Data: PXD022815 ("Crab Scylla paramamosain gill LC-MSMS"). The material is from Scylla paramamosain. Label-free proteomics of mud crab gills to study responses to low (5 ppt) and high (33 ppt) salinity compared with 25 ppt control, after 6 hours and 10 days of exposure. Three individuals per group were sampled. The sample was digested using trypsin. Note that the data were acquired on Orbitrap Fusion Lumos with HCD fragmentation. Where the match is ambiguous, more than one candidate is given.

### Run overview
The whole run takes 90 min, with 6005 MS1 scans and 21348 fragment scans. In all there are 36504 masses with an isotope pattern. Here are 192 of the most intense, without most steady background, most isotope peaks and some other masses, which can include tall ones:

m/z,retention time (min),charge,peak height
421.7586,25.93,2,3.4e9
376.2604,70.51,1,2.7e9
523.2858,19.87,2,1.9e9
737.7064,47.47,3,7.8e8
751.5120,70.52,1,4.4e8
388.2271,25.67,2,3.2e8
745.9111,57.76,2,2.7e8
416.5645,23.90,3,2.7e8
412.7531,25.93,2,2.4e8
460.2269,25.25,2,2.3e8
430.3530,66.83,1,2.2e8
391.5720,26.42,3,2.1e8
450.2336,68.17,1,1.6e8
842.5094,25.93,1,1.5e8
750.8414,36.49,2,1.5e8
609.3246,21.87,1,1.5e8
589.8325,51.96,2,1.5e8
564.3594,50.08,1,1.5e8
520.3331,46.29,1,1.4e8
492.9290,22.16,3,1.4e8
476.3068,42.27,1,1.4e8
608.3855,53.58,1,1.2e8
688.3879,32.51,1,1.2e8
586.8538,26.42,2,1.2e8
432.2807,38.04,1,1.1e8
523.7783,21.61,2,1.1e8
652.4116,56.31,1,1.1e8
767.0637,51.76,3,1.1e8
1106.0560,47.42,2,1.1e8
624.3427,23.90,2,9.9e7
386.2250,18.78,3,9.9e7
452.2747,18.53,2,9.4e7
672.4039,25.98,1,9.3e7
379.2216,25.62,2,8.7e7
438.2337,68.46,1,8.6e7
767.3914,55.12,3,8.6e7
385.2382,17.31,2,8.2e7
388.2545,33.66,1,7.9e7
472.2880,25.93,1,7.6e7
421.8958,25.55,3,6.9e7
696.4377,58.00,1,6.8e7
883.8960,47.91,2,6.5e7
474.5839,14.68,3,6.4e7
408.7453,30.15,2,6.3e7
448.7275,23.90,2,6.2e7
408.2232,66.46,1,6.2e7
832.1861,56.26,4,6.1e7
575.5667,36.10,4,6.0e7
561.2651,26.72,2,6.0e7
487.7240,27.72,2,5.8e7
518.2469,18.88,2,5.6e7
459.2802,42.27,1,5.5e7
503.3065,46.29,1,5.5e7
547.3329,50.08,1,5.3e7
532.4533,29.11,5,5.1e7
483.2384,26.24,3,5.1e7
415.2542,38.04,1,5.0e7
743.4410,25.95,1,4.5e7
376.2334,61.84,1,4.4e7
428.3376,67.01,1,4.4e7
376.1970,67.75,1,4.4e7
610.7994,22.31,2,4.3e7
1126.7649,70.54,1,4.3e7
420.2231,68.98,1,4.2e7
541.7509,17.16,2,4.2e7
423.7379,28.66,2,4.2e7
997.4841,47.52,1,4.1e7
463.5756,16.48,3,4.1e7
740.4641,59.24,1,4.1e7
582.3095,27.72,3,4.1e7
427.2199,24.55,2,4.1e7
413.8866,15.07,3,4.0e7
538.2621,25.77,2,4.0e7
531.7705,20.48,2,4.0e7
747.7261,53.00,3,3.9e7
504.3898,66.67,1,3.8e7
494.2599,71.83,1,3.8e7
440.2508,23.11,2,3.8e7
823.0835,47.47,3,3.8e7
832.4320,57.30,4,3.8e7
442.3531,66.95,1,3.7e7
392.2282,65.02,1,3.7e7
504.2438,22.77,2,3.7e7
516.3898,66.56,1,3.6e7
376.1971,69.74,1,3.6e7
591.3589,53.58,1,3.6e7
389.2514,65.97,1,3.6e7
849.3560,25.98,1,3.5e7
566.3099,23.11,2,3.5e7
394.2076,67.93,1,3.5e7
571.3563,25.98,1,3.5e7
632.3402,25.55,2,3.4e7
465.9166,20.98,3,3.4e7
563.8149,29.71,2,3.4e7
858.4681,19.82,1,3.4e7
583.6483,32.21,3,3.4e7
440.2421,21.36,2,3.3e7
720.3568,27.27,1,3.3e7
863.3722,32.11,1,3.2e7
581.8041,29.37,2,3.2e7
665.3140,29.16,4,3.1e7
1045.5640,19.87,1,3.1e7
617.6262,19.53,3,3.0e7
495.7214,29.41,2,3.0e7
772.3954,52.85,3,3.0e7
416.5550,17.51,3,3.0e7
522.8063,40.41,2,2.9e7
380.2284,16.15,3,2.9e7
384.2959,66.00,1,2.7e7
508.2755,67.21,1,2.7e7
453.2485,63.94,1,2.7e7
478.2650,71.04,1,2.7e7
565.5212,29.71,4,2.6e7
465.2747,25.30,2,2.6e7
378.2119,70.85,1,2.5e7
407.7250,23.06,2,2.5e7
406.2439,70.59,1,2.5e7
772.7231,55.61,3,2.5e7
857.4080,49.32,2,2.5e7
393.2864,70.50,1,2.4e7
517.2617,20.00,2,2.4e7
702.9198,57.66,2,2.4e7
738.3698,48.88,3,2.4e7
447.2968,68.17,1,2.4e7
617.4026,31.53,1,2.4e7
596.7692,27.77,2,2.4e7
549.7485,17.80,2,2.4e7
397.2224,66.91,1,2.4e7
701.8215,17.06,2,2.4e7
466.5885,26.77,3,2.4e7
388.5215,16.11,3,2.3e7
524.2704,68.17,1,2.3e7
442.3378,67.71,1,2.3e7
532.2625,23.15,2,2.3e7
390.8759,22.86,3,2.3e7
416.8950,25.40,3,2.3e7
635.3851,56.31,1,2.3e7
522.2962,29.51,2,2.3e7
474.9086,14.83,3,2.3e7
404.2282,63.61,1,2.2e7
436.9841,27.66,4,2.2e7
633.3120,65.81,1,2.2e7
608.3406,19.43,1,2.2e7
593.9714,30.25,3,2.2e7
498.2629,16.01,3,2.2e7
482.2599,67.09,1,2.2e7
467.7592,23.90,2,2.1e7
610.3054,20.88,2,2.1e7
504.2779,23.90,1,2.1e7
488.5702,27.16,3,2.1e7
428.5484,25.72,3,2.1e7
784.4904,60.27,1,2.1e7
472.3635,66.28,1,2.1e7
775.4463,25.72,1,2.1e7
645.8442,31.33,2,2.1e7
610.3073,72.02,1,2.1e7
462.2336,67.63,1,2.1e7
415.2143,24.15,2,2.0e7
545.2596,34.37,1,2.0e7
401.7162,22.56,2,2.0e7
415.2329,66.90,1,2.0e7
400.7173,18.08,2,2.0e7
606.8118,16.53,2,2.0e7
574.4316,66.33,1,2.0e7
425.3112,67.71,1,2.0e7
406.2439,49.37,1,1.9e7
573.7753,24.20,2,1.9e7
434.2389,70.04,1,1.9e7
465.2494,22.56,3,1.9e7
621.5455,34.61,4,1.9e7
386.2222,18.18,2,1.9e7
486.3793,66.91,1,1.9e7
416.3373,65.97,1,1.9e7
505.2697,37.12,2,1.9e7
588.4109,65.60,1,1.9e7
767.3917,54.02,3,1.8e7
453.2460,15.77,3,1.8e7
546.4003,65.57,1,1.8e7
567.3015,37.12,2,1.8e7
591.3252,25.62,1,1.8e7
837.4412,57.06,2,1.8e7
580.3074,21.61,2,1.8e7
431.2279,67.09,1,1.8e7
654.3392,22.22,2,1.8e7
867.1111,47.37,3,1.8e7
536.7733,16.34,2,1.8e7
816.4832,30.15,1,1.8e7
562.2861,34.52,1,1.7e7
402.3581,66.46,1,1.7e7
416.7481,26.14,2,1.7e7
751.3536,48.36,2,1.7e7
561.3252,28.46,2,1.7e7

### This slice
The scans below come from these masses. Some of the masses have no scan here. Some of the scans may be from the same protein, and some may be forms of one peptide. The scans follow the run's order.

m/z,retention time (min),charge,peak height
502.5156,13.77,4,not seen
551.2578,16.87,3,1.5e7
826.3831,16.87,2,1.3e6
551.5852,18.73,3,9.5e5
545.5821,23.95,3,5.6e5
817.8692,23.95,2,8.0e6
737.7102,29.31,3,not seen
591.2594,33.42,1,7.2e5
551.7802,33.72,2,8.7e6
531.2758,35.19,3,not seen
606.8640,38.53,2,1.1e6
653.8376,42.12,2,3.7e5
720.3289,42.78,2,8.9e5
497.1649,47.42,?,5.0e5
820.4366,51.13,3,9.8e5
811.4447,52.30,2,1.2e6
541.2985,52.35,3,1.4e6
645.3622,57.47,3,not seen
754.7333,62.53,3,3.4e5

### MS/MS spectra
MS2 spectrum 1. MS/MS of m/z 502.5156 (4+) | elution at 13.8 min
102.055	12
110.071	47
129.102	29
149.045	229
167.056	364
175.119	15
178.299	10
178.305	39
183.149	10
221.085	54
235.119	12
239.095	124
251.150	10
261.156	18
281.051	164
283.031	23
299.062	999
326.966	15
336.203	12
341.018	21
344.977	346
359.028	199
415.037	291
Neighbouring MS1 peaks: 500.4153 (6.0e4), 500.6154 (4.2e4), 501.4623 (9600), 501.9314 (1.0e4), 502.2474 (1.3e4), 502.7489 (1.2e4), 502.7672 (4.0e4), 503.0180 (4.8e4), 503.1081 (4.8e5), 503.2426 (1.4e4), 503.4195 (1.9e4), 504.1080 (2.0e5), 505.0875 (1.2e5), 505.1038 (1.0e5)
Best hit: VVHLAKHPHDSEGEPINK (prob. 40%)
Protein: Clotting protein (A0A3G1VUM8), if the peptide is right
Assignments: 110.071 (Imm-H); 129.102 (y1-H2O); 261.156 (y2); 102.055 (Imm-E); 336.203 (b3)

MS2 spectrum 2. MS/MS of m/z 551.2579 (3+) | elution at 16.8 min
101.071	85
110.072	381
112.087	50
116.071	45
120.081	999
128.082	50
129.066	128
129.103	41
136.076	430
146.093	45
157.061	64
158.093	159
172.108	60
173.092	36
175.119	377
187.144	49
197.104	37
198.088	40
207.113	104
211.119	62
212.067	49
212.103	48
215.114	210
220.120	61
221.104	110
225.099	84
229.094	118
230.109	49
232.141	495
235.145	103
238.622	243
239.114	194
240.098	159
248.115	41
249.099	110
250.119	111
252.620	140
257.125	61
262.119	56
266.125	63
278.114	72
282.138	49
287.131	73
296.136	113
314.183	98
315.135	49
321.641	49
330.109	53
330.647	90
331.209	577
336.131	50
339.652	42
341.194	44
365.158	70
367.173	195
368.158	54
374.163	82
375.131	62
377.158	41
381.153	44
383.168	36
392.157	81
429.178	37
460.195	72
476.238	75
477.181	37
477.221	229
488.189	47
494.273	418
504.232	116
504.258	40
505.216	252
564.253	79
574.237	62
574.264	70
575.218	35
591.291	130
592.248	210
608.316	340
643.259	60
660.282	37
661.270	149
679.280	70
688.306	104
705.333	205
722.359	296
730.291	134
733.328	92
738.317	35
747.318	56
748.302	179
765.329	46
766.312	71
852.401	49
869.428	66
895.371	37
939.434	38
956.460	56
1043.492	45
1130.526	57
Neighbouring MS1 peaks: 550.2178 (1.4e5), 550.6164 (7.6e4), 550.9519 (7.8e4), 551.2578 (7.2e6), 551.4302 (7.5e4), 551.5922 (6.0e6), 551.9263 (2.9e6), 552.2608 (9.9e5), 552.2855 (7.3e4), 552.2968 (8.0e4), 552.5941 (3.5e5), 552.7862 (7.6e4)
Best hit: QQQHSSSFNNYVGR (prob. 99%)
Protein: Clotting protein (A0A3G1VUM8)
Assignments: 120.081 (Imm-F); 331.209 (y3); 232.141 (y2); 136.076 (Imm-Y); 494.273 (y4); 110.072 (Imm-H); 175.119 (y1); 608.316 (y5); 722.359 (y6); 505.216 (b4-NH3); 592.248 (b5-NH3); 215.114 (y2-NH3); 705.333 (y6-NH3); 367.173 (b3-H2O); 239.114 (b2-H2O); 158.093 (y1-NH3); 240.098 (b2-NH3); 252.620 (b4-H2O(2+)); 591.291 (y5-NH3); 229.094 (int NN); 504.232 (b4-H2O); 296.136 (b5-H2O(2+)); 250.119 (int NY-CO); 314.183 (y3-NH3); 101.071 (a1); 225.099 (int HS); 392.157 (int NNY); 278.114 (int NY); 766.312 (b7-NH3); 679.280 (b6-NH3); 869.428 (y7); 266.125 (int QH); 257.125 (b2); 1130.526 (y10); 956.460 (y8); 262.119 (int FN); 368.158 (b3-NH3); 112.087 (Imm-R-NH3); 852.401 (y7-NH3); 765.329 (b7-H2O); 1043.492 (y9); 339.652 (b6-H2O(2+)); 939.434 (y8-NH3); 197.104 (int HS-CO); 383.168 (b7-H2O(2+))

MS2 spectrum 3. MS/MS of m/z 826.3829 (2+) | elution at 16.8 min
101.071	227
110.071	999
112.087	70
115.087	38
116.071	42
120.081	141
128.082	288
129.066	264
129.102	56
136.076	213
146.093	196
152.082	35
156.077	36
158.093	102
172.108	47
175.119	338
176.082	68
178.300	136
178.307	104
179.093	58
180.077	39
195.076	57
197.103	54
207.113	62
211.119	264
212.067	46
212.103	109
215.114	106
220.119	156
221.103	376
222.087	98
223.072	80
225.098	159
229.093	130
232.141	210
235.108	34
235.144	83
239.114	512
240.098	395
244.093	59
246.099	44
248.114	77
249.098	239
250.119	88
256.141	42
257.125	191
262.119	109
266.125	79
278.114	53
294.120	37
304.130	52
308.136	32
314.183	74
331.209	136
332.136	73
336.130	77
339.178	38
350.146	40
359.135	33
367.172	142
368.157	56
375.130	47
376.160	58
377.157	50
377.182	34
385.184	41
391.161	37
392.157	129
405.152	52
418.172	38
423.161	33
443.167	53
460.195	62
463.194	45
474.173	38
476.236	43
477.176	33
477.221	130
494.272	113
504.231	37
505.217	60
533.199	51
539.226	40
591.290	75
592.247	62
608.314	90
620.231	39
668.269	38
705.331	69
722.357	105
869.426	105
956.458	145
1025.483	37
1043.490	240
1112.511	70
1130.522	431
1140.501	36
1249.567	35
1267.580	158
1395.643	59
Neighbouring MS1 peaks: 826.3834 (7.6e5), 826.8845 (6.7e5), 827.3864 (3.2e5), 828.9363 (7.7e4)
Same neutral mass as scan 2, in a different charge state and at about the same time. Shared peaks include scan 2's y3, y4, y5, y6, y7, y8, y9 and y10.
Best hit: QQQHSSSFNNYVGR (prob. 99%)
Protein: Clotting protein (A0A3G1VUM8)
Assignments: 110.071 (Imm-H); 239.114 (b2-H2O); 1130.522 (y10); 240.098 (b2-NH3); 175.119 (y1); 1043.490 (y9); 101.071 (a1); 136.076 (Imm-Y); 232.141 (y2); 257.125 (b2); 225.098 (int HS); 1267.580 (y11); 956.458 (y8); 367.172 (b3-H2O); 120.081 (Imm-F); 331.209 (y3); 229.093 (int NN); 392.157 (int NNY); 494.272 (y4); 262.119 (int FN); 215.114 (y2-NH3); 869.426 (y7); 722.357 (y6); 158.093 (y1-NH3); 608.314 (y5); 250.119 (int NY-CO); 266.125 (int QH); 591.290 (y5-NH3); 314.183 (y3-NH3); 112.087 (Imm-R-NH3); 1112.511 (y10-H2O); 705.331 (y6-NH3); 207.113 (int SF-CO); 592.247 (b5-NH3); 505.217 (b4-NH3); 1395.643 (y12); 376.160 (int FNN); 368.157 (b3-NH3); 197.103 (int HS-CO); 278.114 (int NY); 463.194 (int SFNN); 385.184 (b3); 539.226 (int FNNY); 1025.483 (y9-H2O); 504.231 (b4-H2O); 1249.567 (y11-H2O); 377.182 (int NYV); 235.108 (int SF)

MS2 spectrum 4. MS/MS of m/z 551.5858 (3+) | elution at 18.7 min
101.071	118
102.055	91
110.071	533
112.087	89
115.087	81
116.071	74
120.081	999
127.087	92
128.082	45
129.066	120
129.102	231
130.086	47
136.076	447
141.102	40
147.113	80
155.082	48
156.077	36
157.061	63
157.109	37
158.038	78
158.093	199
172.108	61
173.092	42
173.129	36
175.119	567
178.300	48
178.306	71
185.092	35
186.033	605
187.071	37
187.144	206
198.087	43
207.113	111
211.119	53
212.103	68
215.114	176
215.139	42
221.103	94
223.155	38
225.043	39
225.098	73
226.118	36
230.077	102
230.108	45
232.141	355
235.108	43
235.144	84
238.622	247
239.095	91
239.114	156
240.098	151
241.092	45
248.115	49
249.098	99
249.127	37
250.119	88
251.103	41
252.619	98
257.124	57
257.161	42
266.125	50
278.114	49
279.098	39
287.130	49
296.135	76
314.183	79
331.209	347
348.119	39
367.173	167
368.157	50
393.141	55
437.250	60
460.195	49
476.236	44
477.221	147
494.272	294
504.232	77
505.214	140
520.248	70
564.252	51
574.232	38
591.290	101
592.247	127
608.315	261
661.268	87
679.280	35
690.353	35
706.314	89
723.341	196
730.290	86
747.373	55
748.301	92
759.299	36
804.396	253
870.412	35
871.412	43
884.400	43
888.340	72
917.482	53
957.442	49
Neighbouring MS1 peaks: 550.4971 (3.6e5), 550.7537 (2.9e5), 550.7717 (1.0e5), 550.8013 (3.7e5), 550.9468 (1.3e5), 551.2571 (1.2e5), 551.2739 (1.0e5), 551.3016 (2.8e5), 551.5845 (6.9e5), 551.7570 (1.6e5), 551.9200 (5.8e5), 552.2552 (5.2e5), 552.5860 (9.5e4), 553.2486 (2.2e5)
Relative to scan 2, the neutral mass is about 0.98 Da heavier. The peaks in common include that scan's b2, y1, y2, y3, y4 and y5. Shifted by that mass: that scan's y6 to 723.341, y7 to 870.412, y8 to 957.442.
Best hit: QQQHSSSFN(deam)NYVGR (prob. 99%)
Protein: Clotting protein (A0A3G1VUM8)
Assignments: 120.081 (Imm-F); 175.119 (y1); 110.071 (Imm-H); 136.076 (Imm-Y); 232.141 (y2); 331.209 (y3); 494.272 (y4); 608.315 (y5); 158.093 (y1-NH3); 723.341 (y6); 215.114 (y2-NH3); 367.173 (b3-H2O); 239.114 (b2-H2O); 240.098 (b2-NH3); 505.214 (b4-NH3); 592.247 (b5-NH3); 101.071 (a1); 207.113 (int SF-CO); 230.077 (int N(deam)N); 591.290 (y5-NH3); 252.619 (b4-H2O(2+)); 112.087 (Imm-R-NH3); 706.314 (y6-NH3); 250.119 (int NY-CO); 314.183 (y3-NH3); 504.232 (b4-H2O); 296.135 (b5-H2O(2+)); 225.098 (int HS); 257.124 (b2); 393.141 (int N(deam)NY); 266.125 (int QH); 368.157 (b3-NH3); 278.114 (int NY); 957.442 (y8); 235.108 (int SF); 157.109 (y1-H2O); 870.412 (y7); 679.280 (b6-NH3)

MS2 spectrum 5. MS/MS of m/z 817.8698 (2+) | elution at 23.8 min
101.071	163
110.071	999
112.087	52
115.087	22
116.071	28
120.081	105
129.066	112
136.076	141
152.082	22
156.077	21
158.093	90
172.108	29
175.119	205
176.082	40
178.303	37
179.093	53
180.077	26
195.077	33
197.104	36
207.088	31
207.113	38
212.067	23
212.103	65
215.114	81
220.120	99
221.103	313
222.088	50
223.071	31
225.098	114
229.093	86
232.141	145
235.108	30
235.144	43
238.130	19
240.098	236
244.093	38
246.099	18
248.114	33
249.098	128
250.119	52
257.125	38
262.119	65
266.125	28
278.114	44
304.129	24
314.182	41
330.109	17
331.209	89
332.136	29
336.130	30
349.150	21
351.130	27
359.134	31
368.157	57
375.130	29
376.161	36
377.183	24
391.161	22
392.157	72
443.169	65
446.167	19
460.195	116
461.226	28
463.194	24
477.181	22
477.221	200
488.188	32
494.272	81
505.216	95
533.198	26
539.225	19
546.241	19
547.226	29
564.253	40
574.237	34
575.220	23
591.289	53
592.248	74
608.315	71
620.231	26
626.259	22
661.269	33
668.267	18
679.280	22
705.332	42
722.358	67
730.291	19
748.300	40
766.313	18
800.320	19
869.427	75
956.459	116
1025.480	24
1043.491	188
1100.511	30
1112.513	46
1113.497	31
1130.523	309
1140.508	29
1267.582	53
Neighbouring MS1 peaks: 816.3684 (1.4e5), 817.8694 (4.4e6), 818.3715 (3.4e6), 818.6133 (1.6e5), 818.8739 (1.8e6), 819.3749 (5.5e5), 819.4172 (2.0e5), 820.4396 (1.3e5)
Relative to scan 3, the neutral mass is about 17.03 Da lighter. Shared peaks include scan 3's y4, y5, y6, y7, y8, y9, y10 and y11. Shifted by that mass: scan 3's b2 to 240.098, b3 to 368.157.
Best hit: (pyro)-QQQHSSSFNNYVGR (prob. 99%)
Protein: Clotting protein (A0A3G1VUM8)
Assignments: 110.071 (Imm-H); 1130.523 (y10); 240.098 (b2); 175.119 (y1); 477.221 (a4); 1043.491 (y9); 101.071 (Imm-Q); 232.141 (y2); 136.076 (Imm-Y); 956.459 (y8); 225.098 (int HS); 120.081 (Imm-F); 505.216 (b4); 158.093 (y1-NH3); 331.209 (y3); 229.093 (int NN); 494.272 (y4); 215.114 (y2-NH3); 869.427 (y7); 592.248 (b5); 392.157 (int NNY); 608.315 (y5); 722.358 (y6); 212.103 (a2); 262.119 (int FN); 368.157 (b3); 1267.582 (y11); 591.289 (y5-NH3); 250.119 (int NY-CO); 112.087 (Imm-R-NH3); 222.088 (b2-H2O); 1112.513 (y10-H2O); 278.114 (int NY); 705.332 (y6-NH3); 314.182 (y3-NH3); 748.300 (b7-H2O); 564.253 (a5); 257.125 (int QQ); 207.113 (int SF-CO); 376.161 (int FNN); 197.104 (int HS-CO); 574.237 (b5-H2O); 661.269 (b6-H2O); 488.188 (b4-NH3); 207.088 (int HS-H2O); 1113.497 (y10-NH3); 223.071 (b2-NH3); 235.108 (int SF); 266.125 (int QH); 351.130 (b3-NH3); 377.183 (int NYV); 1025.480 (y9-H2O); 463.194 (int SFNN); 575.220 (b5-NH3); 679.280 (b6); 349.150 (int SFN); 238.130 (int QH-CO); 539.225 (int FNNY); 766.313 (b7)

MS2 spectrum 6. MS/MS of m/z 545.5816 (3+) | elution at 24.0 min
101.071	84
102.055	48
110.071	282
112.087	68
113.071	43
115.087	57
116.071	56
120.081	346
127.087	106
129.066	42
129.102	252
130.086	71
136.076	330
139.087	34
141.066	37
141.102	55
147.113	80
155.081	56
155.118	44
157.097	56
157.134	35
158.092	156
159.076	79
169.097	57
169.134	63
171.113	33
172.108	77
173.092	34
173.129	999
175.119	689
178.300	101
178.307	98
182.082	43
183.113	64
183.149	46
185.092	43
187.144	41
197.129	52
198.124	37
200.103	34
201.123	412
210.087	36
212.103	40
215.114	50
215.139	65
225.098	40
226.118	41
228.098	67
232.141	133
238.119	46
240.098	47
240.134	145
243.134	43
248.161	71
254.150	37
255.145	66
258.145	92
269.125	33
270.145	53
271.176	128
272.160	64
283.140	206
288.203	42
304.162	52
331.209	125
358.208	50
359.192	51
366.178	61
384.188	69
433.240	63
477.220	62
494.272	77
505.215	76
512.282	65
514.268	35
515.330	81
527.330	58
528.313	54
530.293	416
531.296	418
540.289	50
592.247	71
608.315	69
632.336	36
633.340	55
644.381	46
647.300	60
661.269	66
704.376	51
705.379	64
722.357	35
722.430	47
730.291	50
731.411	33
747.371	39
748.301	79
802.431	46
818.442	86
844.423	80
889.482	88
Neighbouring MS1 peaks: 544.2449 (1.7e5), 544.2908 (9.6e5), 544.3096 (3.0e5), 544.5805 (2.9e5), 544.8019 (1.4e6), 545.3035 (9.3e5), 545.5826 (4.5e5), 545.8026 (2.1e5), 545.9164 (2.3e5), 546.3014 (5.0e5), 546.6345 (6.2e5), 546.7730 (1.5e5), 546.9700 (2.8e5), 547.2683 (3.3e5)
The same neutral mass as scan 5, in a different charge state and at about the same time. The peaks in common include that scan's b4, b5, y1, y2, y3, y4, y5 and y6.
Best hit: (pyro)-QQQHSSSFNNYVGR (prob. 99%)
Protein: Clotting protein (A0A3G1VUM8)
Assignments: 175.119 (y1); 120.081 (Imm-F); 136.076 (Imm-Y); 110.071 (Imm-H); 158.092 (y1-NH3); 232.141 (y2); 331.209 (y3); 101.071 (Imm-Q); 748.301 (b7-H2O); 494.272 (y4); 505.215 (b4); 592.247 (b5); 608.315 (y5); 112.087 (Imm-R-NH3); 661.269 (b6-H2O); 477.220 (a4); 215.114 (y2-NH3); 240.098 (b2); 212.103 (a2); 722.357 (y6)

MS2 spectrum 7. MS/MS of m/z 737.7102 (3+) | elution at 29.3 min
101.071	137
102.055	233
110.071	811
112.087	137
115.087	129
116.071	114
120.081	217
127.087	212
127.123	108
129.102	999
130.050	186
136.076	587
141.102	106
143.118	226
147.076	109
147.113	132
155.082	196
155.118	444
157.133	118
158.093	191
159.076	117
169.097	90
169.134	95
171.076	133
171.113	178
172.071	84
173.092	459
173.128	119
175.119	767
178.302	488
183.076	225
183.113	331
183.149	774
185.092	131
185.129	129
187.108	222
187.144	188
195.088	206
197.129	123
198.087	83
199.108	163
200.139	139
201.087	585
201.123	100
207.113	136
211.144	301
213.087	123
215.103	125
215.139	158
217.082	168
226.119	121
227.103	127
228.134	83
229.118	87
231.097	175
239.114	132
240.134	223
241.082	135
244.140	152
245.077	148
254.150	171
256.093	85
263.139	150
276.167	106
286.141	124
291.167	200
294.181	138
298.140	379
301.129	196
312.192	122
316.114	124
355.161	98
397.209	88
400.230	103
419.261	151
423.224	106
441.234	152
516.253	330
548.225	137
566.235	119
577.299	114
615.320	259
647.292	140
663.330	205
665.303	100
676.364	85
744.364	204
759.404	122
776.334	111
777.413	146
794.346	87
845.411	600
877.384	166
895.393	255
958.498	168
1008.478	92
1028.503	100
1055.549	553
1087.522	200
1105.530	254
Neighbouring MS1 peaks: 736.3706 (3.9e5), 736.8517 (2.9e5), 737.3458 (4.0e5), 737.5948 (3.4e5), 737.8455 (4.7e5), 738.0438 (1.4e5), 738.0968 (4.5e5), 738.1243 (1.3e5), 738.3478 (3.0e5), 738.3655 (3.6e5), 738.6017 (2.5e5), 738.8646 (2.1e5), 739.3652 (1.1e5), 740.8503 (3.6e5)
Best hit: KYDVAVTLASTEGNVDEKGSK (prob. 90%)
Protein: Clotting protein (A0A3G1VUM8)
Assignments: 129.102 (y1-H2O); 136.076 (Imm-Y); 102.055 (Imm-E); 663.330 (y6); 291.167 (y3); 419.261 (y4); 777.413 (b7); 147.113 (y1); 759.404 (b7-H2O); 577.299 (b5); 676.364 (b6)

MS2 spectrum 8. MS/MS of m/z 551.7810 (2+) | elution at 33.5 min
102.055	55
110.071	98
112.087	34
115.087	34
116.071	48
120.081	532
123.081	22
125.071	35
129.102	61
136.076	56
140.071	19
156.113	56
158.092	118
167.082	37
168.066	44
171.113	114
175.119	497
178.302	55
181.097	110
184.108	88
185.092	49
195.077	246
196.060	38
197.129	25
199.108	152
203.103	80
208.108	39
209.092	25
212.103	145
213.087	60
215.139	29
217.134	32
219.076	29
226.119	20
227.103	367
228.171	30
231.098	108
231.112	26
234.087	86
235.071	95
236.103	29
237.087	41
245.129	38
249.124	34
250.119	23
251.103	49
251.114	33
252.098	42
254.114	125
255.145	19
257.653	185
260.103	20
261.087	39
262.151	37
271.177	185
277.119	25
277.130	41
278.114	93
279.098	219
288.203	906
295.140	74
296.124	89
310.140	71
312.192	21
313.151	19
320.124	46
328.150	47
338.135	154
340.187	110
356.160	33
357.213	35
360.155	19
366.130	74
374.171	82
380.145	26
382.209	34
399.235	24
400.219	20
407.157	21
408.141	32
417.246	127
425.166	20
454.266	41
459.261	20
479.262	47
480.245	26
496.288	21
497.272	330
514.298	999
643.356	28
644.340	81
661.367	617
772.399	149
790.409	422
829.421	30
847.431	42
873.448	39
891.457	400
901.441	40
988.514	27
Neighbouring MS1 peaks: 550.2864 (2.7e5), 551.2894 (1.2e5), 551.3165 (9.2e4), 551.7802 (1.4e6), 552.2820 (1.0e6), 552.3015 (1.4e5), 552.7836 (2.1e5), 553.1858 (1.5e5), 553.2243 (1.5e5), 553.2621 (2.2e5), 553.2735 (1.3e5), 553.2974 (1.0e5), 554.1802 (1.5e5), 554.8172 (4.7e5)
Best hit: NPTEFPEIR (prob. 99%)
Protein: Clotting protein (A0A3G1VUM8)
Assignments: 514.298 (y4); 288.203 (y2); 661.367 (y5); 120.081 (Imm-F); 175.119 (y1); 790.409 (y6); 891.457 (y7); 227.103 (int PE); 497.272 (y4-NH3); 195.077 (b2-NH3); 271.177 (y2-NH3); 257.653 (y4(2+)); 199.108 (int PT); 772.399 (y6-H2O); 212.103 (b2); 417.246 (y3); 158.092 (y1-NH3); 171.113 (int PT-CO); 181.097 (int PT-H2O); 340.187 (int PEI); 231.098 (int TE); 296.124 (b3-NH3); 184.108 (a2); 374.171 (int EFP); 644.340 (y5-NH3); 203.103 (int TE-CO); 295.140 (b3-H2O); 310.140 (int PTE-H2O); 213.087 (int TE-H2O); 102.055 (Imm-E); 328.150 (int PTE); 873.448 (y7-H2O); 245.129 (int FP); 112.087 (Imm-R-NH3); 249.124 (int EF-CO); 356.160 (int EFP-H2O); 217.134 (int FP-CO); 643.356 (y5-H2O); 988.514 (y8); 209.092 (int PE-H2O); 277.119 (int EF); 399.235 (y3-H2O); 496.288 (y4-H2O); 425.166 (b4-NH3); 400.219 (y3-NH3); 313.151 (b3)

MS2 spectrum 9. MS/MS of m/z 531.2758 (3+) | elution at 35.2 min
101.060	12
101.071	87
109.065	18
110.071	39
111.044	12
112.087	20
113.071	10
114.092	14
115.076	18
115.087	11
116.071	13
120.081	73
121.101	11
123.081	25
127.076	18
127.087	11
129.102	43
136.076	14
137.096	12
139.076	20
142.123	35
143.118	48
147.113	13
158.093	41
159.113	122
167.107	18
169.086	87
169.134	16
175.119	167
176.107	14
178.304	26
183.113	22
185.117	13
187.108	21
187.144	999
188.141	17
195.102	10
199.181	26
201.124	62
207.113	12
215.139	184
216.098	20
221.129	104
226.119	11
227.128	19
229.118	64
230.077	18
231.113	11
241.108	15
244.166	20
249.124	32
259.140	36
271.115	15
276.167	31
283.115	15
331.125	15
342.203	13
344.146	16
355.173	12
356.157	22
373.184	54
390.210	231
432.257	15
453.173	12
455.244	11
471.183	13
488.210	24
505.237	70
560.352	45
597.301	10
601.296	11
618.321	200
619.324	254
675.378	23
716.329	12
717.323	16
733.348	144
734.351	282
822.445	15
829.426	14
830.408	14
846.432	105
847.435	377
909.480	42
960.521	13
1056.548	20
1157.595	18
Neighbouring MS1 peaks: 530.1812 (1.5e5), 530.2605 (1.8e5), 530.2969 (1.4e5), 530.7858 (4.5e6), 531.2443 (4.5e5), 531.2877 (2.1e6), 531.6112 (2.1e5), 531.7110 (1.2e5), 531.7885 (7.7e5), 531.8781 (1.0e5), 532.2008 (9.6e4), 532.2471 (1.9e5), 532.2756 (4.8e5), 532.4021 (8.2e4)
Best hit: SVTFTFSFDKKER (prob. 90%)
Protein: Clotting protein (A0A3G1VUM8)
Assignments: 175.119 (y1); 159.113 (a2); 120.081 (Imm-F); 560.352 (y4); 909.480 (y7); 158.093 (y1-NH3); 675.378 (y5); 187.108 (b2); 112.087 (Imm-R-NH3); 1056.548 (y8); 1157.595 (y9); 822.445 (y6); 432.257 (y3); 455.244 (y7(2+))
Another precursor seems to contribute: TLLDIDNTR, charge 2, m/z 530.79; its peaks: 215.139 (b2); 276.167 (y2); 390.210 (y3); 505.237 (y4); 618.321 (y5); 733.348 (y6); 846.432 (y7)

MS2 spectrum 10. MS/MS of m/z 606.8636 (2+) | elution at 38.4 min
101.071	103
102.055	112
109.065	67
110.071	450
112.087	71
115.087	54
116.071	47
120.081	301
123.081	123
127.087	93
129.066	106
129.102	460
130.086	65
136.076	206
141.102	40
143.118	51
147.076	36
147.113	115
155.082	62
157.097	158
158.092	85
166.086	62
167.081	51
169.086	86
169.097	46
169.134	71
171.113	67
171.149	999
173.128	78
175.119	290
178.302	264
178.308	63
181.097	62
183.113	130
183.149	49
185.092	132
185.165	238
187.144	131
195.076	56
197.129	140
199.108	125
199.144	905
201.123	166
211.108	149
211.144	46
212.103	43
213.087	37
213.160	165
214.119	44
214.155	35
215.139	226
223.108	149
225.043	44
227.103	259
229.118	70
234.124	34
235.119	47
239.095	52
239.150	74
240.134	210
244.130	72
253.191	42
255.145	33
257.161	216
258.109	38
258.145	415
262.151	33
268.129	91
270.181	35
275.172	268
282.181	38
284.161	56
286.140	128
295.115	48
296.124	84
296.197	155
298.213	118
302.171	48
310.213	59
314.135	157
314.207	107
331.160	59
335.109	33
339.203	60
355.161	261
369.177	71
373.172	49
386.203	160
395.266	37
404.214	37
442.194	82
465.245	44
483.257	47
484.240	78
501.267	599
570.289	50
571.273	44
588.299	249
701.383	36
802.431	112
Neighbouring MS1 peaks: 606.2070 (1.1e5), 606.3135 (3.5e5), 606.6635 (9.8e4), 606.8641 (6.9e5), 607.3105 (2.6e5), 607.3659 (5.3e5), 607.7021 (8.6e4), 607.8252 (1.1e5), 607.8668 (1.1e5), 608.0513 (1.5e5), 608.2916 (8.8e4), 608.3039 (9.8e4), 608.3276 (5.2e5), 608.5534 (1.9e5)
Best hit: VVVLTISPEQK (prob. 99%)
Protein: Clotting protein (A0A3G1VUM8)
Assignments: 171.149 (a2); 199.144 (b2); 501.267 (y4); 129.102 (y1-H2O); 258.145 (y2-NH3); 275.172 (y2); 355.161 (int PEQ); 588.299 (y5); 257.161 (y2-H2O); 386.203 (y3-H2O); 314.135 (int SPE); 296.197 (int VLT-H2O); 286.140 (y5-NH3(2+)); 298.213 (b3); 147.113 (y1); 102.055 (Imm-E); 802.431 (y7); 314.207 (int VLT); 101.071 (Imm-Q); 296.124 (int SPE-H2O); 442.194 (int SPEQ); 484.240 (y4-NH3); 130.086 (y1-NH3); 284.161 (int TIS-H2O); 570.289 (y5-H2O); 302.171 (int TIS); 483.257 (y4-H2O); 571.273 (y5-NH3); 404.214 (y3); 701.383 (y6)

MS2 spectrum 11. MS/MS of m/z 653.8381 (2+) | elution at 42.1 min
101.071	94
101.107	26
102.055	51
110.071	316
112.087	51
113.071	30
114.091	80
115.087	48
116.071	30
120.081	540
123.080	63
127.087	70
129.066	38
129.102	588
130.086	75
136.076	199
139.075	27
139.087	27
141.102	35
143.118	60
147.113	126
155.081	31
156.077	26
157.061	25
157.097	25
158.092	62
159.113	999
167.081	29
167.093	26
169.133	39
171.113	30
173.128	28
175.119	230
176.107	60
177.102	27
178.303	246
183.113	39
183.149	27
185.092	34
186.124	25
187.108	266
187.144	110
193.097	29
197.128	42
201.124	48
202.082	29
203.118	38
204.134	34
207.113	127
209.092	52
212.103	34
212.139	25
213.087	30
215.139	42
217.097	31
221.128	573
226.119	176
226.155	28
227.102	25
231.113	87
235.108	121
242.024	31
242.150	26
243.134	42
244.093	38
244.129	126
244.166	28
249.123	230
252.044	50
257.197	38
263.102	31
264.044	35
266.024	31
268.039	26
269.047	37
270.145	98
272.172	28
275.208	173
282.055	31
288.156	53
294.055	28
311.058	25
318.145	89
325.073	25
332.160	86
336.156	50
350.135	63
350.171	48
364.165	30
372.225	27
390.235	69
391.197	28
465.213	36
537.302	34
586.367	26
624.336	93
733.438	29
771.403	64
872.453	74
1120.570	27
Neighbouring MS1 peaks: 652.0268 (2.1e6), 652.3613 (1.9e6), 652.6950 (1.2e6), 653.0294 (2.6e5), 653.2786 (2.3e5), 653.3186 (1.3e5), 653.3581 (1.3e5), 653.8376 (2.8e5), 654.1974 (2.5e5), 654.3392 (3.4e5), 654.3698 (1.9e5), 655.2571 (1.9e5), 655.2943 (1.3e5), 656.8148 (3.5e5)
Relative to scan 9, the neutral mass is about 285.14 Da lighter. Shared peaks include that scan's b2. Moved by the same mass: scan 9's y3 to 147.113 (y1 here), y4 to 275.208 (y2 here), y5 to 390.235 (y3 here), y6 to 537.302 (y4 here), y7 to 624.336 (y5 here).
Best hit: SVTFTFSFDKK (prob. 99%)
Protein: Clotting protein (A0A3G1VUM8)
Assignments: 159.113 (a2); 129.102 (y1-H2O); 120.081 (Imm-F); 187.108 (b2); 275.208 (y2); 147.113 (y1); 270.145 (b3-H2O); 624.336 (y5); 318.145 (int TFS-H2O); 332.160 (int TFT-H2O); 130.086 (y1-NH3); 872.453 (y7); 390.235 (y3); 771.403 (y6); 350.135 (int SFD); 288.156 (b3); 336.156 (int TFS); 350.171 (int TFT); 257.197 (y2-H2O); 537.302 (y4); 391.197 (int FDK); 372.225 (y3-H2O); 1120.570 (y9); 101.107 (Imm-K)

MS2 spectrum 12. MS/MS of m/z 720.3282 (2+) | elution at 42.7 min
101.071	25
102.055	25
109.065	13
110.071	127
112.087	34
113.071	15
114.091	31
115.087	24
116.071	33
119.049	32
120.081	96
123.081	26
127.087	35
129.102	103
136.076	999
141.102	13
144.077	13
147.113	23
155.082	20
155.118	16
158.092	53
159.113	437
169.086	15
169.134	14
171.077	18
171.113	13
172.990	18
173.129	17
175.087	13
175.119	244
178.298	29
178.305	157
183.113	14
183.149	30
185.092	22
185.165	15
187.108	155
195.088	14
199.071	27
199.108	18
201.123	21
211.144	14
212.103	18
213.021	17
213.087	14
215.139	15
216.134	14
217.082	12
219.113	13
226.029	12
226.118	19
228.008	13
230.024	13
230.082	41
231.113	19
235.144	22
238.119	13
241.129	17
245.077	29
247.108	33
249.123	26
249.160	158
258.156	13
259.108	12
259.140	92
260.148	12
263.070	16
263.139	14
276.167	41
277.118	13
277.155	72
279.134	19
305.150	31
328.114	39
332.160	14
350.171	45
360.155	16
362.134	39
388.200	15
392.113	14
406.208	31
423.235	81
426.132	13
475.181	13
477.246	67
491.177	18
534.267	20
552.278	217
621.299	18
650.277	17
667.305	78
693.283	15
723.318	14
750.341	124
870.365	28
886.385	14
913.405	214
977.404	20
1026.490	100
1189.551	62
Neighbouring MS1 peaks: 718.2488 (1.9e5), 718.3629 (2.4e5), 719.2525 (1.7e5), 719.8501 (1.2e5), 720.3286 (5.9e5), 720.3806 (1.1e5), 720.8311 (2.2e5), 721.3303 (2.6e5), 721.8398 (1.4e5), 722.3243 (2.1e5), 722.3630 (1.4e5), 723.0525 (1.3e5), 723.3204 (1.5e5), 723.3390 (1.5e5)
Best hit: SVYLYM(ox)DEFTR (prob. 99%)
Protein: Clotting protein (A0A3G1VUM8)
Assignments: 136.076 (Imm-Y); 159.113 (a2); 175.119 (y1); 552.278 (y4); 913.405 (y7-CH4SO); 249.160 (int YL-CO); 187.108 (b2); 750.341 (y6-CH4SO); 1026.490 (y8-CH4SO); 120.081 (Imm-F); 259.140 (y2-NH3); 423.235 (y3); 667.305 (y5); 277.155 (int YL); 1189.551 (y9-CH4SO); 158.092 (y1-NH3); 350.171 (b3); 276.167 (y2); 112.087 (Imm-R-NH3); 406.208 (y3-NH3); 245.077 (int DE); 870.365 (b7-H2O); 249.123 (int FT); 102.055 (Imm-E); 235.144 (int VY-CO); 534.267 (y4-H2O); 977.404 (y7); 231.113 (int FT-H2O); 650.277 (y5-NH3); 263.070 (int M(ox)D); 263.139 (int VY); 392.113 (int M(ox)DE); 332.160 (b3-H2O); 277.118 (int EF); 258.156 (y2-H2O); 426.132 (int YM(ox)D); 217.082 (int DE-CO); 259.108 (int EF-H2O)

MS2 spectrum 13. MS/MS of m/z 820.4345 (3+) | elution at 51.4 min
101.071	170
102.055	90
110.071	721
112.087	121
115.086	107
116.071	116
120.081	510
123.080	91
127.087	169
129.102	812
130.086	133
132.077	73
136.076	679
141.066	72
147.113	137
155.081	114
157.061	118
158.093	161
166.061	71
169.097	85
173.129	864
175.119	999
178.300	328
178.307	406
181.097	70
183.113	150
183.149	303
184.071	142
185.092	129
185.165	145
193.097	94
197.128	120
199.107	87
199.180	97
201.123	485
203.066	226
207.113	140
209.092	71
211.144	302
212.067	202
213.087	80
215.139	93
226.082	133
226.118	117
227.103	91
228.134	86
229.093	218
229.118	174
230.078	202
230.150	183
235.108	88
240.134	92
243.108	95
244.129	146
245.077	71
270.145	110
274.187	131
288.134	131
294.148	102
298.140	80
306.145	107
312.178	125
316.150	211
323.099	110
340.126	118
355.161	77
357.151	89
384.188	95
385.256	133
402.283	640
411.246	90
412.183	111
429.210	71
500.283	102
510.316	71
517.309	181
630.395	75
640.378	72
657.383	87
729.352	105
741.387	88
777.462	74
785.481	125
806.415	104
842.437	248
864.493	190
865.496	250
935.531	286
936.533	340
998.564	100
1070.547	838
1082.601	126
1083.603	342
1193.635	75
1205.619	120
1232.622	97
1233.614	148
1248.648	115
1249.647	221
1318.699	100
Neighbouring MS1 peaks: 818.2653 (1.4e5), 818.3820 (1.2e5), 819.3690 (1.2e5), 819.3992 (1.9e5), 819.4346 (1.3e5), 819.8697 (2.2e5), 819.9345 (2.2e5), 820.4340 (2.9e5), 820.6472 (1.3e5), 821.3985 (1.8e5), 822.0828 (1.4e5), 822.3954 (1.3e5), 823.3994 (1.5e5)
Best hit: SDILVNDEPLIGYNEKFVVHR with an M+2 precursor (prob. 90%)
Protein: Clotting protein (A0A3G1VUM8)
Assignments: 175.119 (y1); 110.071 (Imm-H); 136.076 (Imm-Y); 120.081 (Imm-F); 203.066 (b2); 1249.647 (y10 isotope); 316.150 (b3); 158.093 (y1-NH3); 312.178 (y2); 785.481 (y6); 112.087 (Imm-R-NH3); 1248.648 (y10); 411.246 (y3); 102.055 (Imm-E); 657.383 (y5); 298.140 (b3-H2O); 510.316 (y4)

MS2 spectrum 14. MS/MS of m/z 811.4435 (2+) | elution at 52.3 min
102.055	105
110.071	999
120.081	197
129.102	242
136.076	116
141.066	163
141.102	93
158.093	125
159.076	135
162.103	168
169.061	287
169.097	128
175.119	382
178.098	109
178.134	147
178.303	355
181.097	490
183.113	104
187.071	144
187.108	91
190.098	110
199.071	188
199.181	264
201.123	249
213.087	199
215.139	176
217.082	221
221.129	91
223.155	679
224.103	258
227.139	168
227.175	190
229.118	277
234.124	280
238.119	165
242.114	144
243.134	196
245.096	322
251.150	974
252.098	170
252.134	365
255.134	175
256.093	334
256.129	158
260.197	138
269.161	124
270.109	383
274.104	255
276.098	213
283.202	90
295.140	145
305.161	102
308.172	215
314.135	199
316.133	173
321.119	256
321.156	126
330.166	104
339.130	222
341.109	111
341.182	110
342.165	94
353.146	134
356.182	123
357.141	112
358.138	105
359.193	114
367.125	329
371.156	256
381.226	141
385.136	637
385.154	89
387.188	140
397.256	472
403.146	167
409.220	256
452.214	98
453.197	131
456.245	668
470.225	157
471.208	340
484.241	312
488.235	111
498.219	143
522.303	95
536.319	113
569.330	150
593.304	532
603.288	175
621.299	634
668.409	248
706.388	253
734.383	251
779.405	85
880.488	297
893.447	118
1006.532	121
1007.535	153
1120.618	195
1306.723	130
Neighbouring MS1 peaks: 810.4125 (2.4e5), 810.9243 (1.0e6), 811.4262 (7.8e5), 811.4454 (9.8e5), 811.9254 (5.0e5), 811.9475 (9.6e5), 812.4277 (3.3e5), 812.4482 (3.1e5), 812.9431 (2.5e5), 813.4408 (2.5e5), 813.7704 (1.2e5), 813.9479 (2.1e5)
Best hit: EGTDLLLPDTGLHLK (prob. 90%)
Protein: Clotting protein (A0A3G1VUM8)
Assignments: 110.071 (Imm-H); 385.136 (b4-H2O); 397.256 (y3); 270.109 (b3-H2O); 880.488 (y8); 169.061 (b2-H2O); 668.409 (y6); 129.102 (y1-H2O); 403.146 (b4); 187.071 (b2); 498.219 (b5-H2O); 260.197 (y2); 159.076 (a2); 102.055 (a1)
Another precursor seems to contribute: M(ox)PASVIINGGELTFR, charge 2, m/z 810.92; its peaks: 175.119 (y1); 245.096 (b2); 316.133 (b3); 536.319 (y4); 779.405 (y7); 893.447 (y8); 1006.532 (y9)

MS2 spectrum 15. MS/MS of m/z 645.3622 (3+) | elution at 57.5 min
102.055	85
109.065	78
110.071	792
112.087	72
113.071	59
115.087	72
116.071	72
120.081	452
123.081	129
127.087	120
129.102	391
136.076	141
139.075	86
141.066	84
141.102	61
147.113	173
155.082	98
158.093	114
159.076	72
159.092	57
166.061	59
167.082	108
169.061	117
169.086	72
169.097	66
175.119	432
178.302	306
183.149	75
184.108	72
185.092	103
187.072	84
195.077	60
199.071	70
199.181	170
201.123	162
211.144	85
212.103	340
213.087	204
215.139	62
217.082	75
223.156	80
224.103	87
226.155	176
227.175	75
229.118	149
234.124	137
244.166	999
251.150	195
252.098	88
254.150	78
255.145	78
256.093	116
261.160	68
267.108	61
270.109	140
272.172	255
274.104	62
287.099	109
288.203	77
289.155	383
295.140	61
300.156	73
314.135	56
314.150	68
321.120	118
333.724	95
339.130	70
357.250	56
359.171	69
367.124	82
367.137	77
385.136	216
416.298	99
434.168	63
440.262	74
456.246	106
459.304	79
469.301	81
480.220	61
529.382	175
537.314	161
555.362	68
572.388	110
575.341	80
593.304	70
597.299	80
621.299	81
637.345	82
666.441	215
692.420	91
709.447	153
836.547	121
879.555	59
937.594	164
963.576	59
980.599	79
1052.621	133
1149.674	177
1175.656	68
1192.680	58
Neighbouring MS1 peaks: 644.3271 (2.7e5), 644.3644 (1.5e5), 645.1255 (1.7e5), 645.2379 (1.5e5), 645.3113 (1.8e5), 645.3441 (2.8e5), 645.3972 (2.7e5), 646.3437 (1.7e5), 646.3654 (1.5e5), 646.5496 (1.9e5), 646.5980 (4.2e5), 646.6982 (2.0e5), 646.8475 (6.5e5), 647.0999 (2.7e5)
Best hit: no confident match

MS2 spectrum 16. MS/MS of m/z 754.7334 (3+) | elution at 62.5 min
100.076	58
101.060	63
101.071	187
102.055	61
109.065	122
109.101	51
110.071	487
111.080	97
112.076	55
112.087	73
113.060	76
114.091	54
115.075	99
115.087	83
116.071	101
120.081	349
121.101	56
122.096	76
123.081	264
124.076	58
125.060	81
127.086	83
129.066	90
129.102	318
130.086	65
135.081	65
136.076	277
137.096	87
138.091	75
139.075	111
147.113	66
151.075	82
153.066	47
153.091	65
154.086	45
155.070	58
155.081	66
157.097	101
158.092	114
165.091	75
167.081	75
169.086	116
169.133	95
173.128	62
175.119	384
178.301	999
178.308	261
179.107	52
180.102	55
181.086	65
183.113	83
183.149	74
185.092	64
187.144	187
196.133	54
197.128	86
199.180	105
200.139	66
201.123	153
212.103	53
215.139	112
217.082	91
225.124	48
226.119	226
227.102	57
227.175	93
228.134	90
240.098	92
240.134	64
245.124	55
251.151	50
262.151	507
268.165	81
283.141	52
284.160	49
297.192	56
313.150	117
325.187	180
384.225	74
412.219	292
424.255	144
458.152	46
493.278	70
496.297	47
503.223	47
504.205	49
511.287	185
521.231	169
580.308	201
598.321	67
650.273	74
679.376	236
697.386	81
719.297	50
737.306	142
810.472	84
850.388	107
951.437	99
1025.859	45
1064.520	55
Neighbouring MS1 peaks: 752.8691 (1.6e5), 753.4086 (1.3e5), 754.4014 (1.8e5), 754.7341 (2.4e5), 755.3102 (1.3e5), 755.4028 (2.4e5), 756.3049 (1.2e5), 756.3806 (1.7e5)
Best hit: SPQVVSVISSTLITLSEGSDSR (prob. 99%)
Protein: Clotting protein (A0A3G1VUM8)
Assignments: 262.151 (y2); 175.119 (y1); 412.219 (b4); 679.376 (b7-H2O); 580.308 (b6-H2O); 101.071 (Imm-Q); 511.287 (b5); 325.187 (int PQV); 521.231 (y5); 424.255 (int PQVV); 737.306 (y7); 313.150 (b3); 158.092 (y1-NH3); 850.388 (y8); 157.097 (a2); 951.437 (y9); 810.472 (b8); 697.386 (b7); 167.081 (b2-H2O); 384.225 (a4); 650.273 (y6); 112.087 (Imm-R-NH3); 493.278 (b5-H2O); 598.321 (b6); 185.092 (b2); 102.055 (Imm-E); 1064.520 (y10); 245.124 (y2-NH3); 719.297 (y7-H2O); 504.205 (y5-NH3); 503.223 (y5-H2O)

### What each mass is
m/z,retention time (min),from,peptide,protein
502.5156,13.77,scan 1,VVHLAKHPHDSEGEPINK (only a guess),"Clotting protein (A0A3G1VUM8), if the peptide is right"
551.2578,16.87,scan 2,QQQHSSSFNNYVGR,Clotting protein (A0A3G1VUM8)
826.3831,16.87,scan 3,QQQHSSSFNNYVGR,Clotting protein (A0A3G1VUM8)
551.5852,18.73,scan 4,QQQHSSSFN(deam)NYVGR,Clotting protein (A0A3G1VUM8)
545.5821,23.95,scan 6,(pyro)-QQQHSSSFNNYVGR,Clotting protein (A0A3G1VUM8)
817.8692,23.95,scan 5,(pyro)-QQQHSSSFNNYVGR,Clotting protein (A0A3G1VUM8)
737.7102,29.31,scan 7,KYDVAVTLASTEGNVDEKGSK,Clotting protein (A0A3G1VUM8)
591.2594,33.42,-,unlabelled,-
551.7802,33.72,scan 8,NPTEFPEIR,Clotting protein (A0A3G1VUM8)
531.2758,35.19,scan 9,SVTFTFSFDKKER,Clotting protein (A0A3G1VUM8)
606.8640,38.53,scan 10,VVVLTISPEQK,Clotting protein (A0A3G1VUM8)
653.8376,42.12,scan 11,SVTFTFSFDKK,Clotting protein (A0A3G1VUM8)
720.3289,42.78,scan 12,SVYLYM(ox)DEFTR,Clotting protein (A0A3G1VUM8)
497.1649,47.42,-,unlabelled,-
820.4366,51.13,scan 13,SDILVNDEPLIGYNEKFVVHR with an M+2 precursor,Clotting protein (A0A3G1VUM8)
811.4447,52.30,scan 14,EGTDLLLPDTGLHLK,Clotting protein (A0A3G1VUM8)
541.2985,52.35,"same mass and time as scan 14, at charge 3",EGTDLLLPDTGLHLK,Clotting protein (A0A3G1VUM8)
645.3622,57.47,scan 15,unlabelled,-
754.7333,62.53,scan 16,SPQVVSVISSTLITLSEGSDSR,Clotting protein (A0A3G1VUM8)

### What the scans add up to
- Scans 2, 3, 4, 5, 6, 7, 8, 9, 10, 11, 12, 13, 14 and 16: 10 peptides of Clotting protein (A0A3G1VUM8). These scans cover residues 609-617, 646-667, 692-702, 928-938, 985-999, 1044-1056, 1109-1122, 1148-1168 and 1437-1457 of its 1537 residues. Scan 1 may belong here too.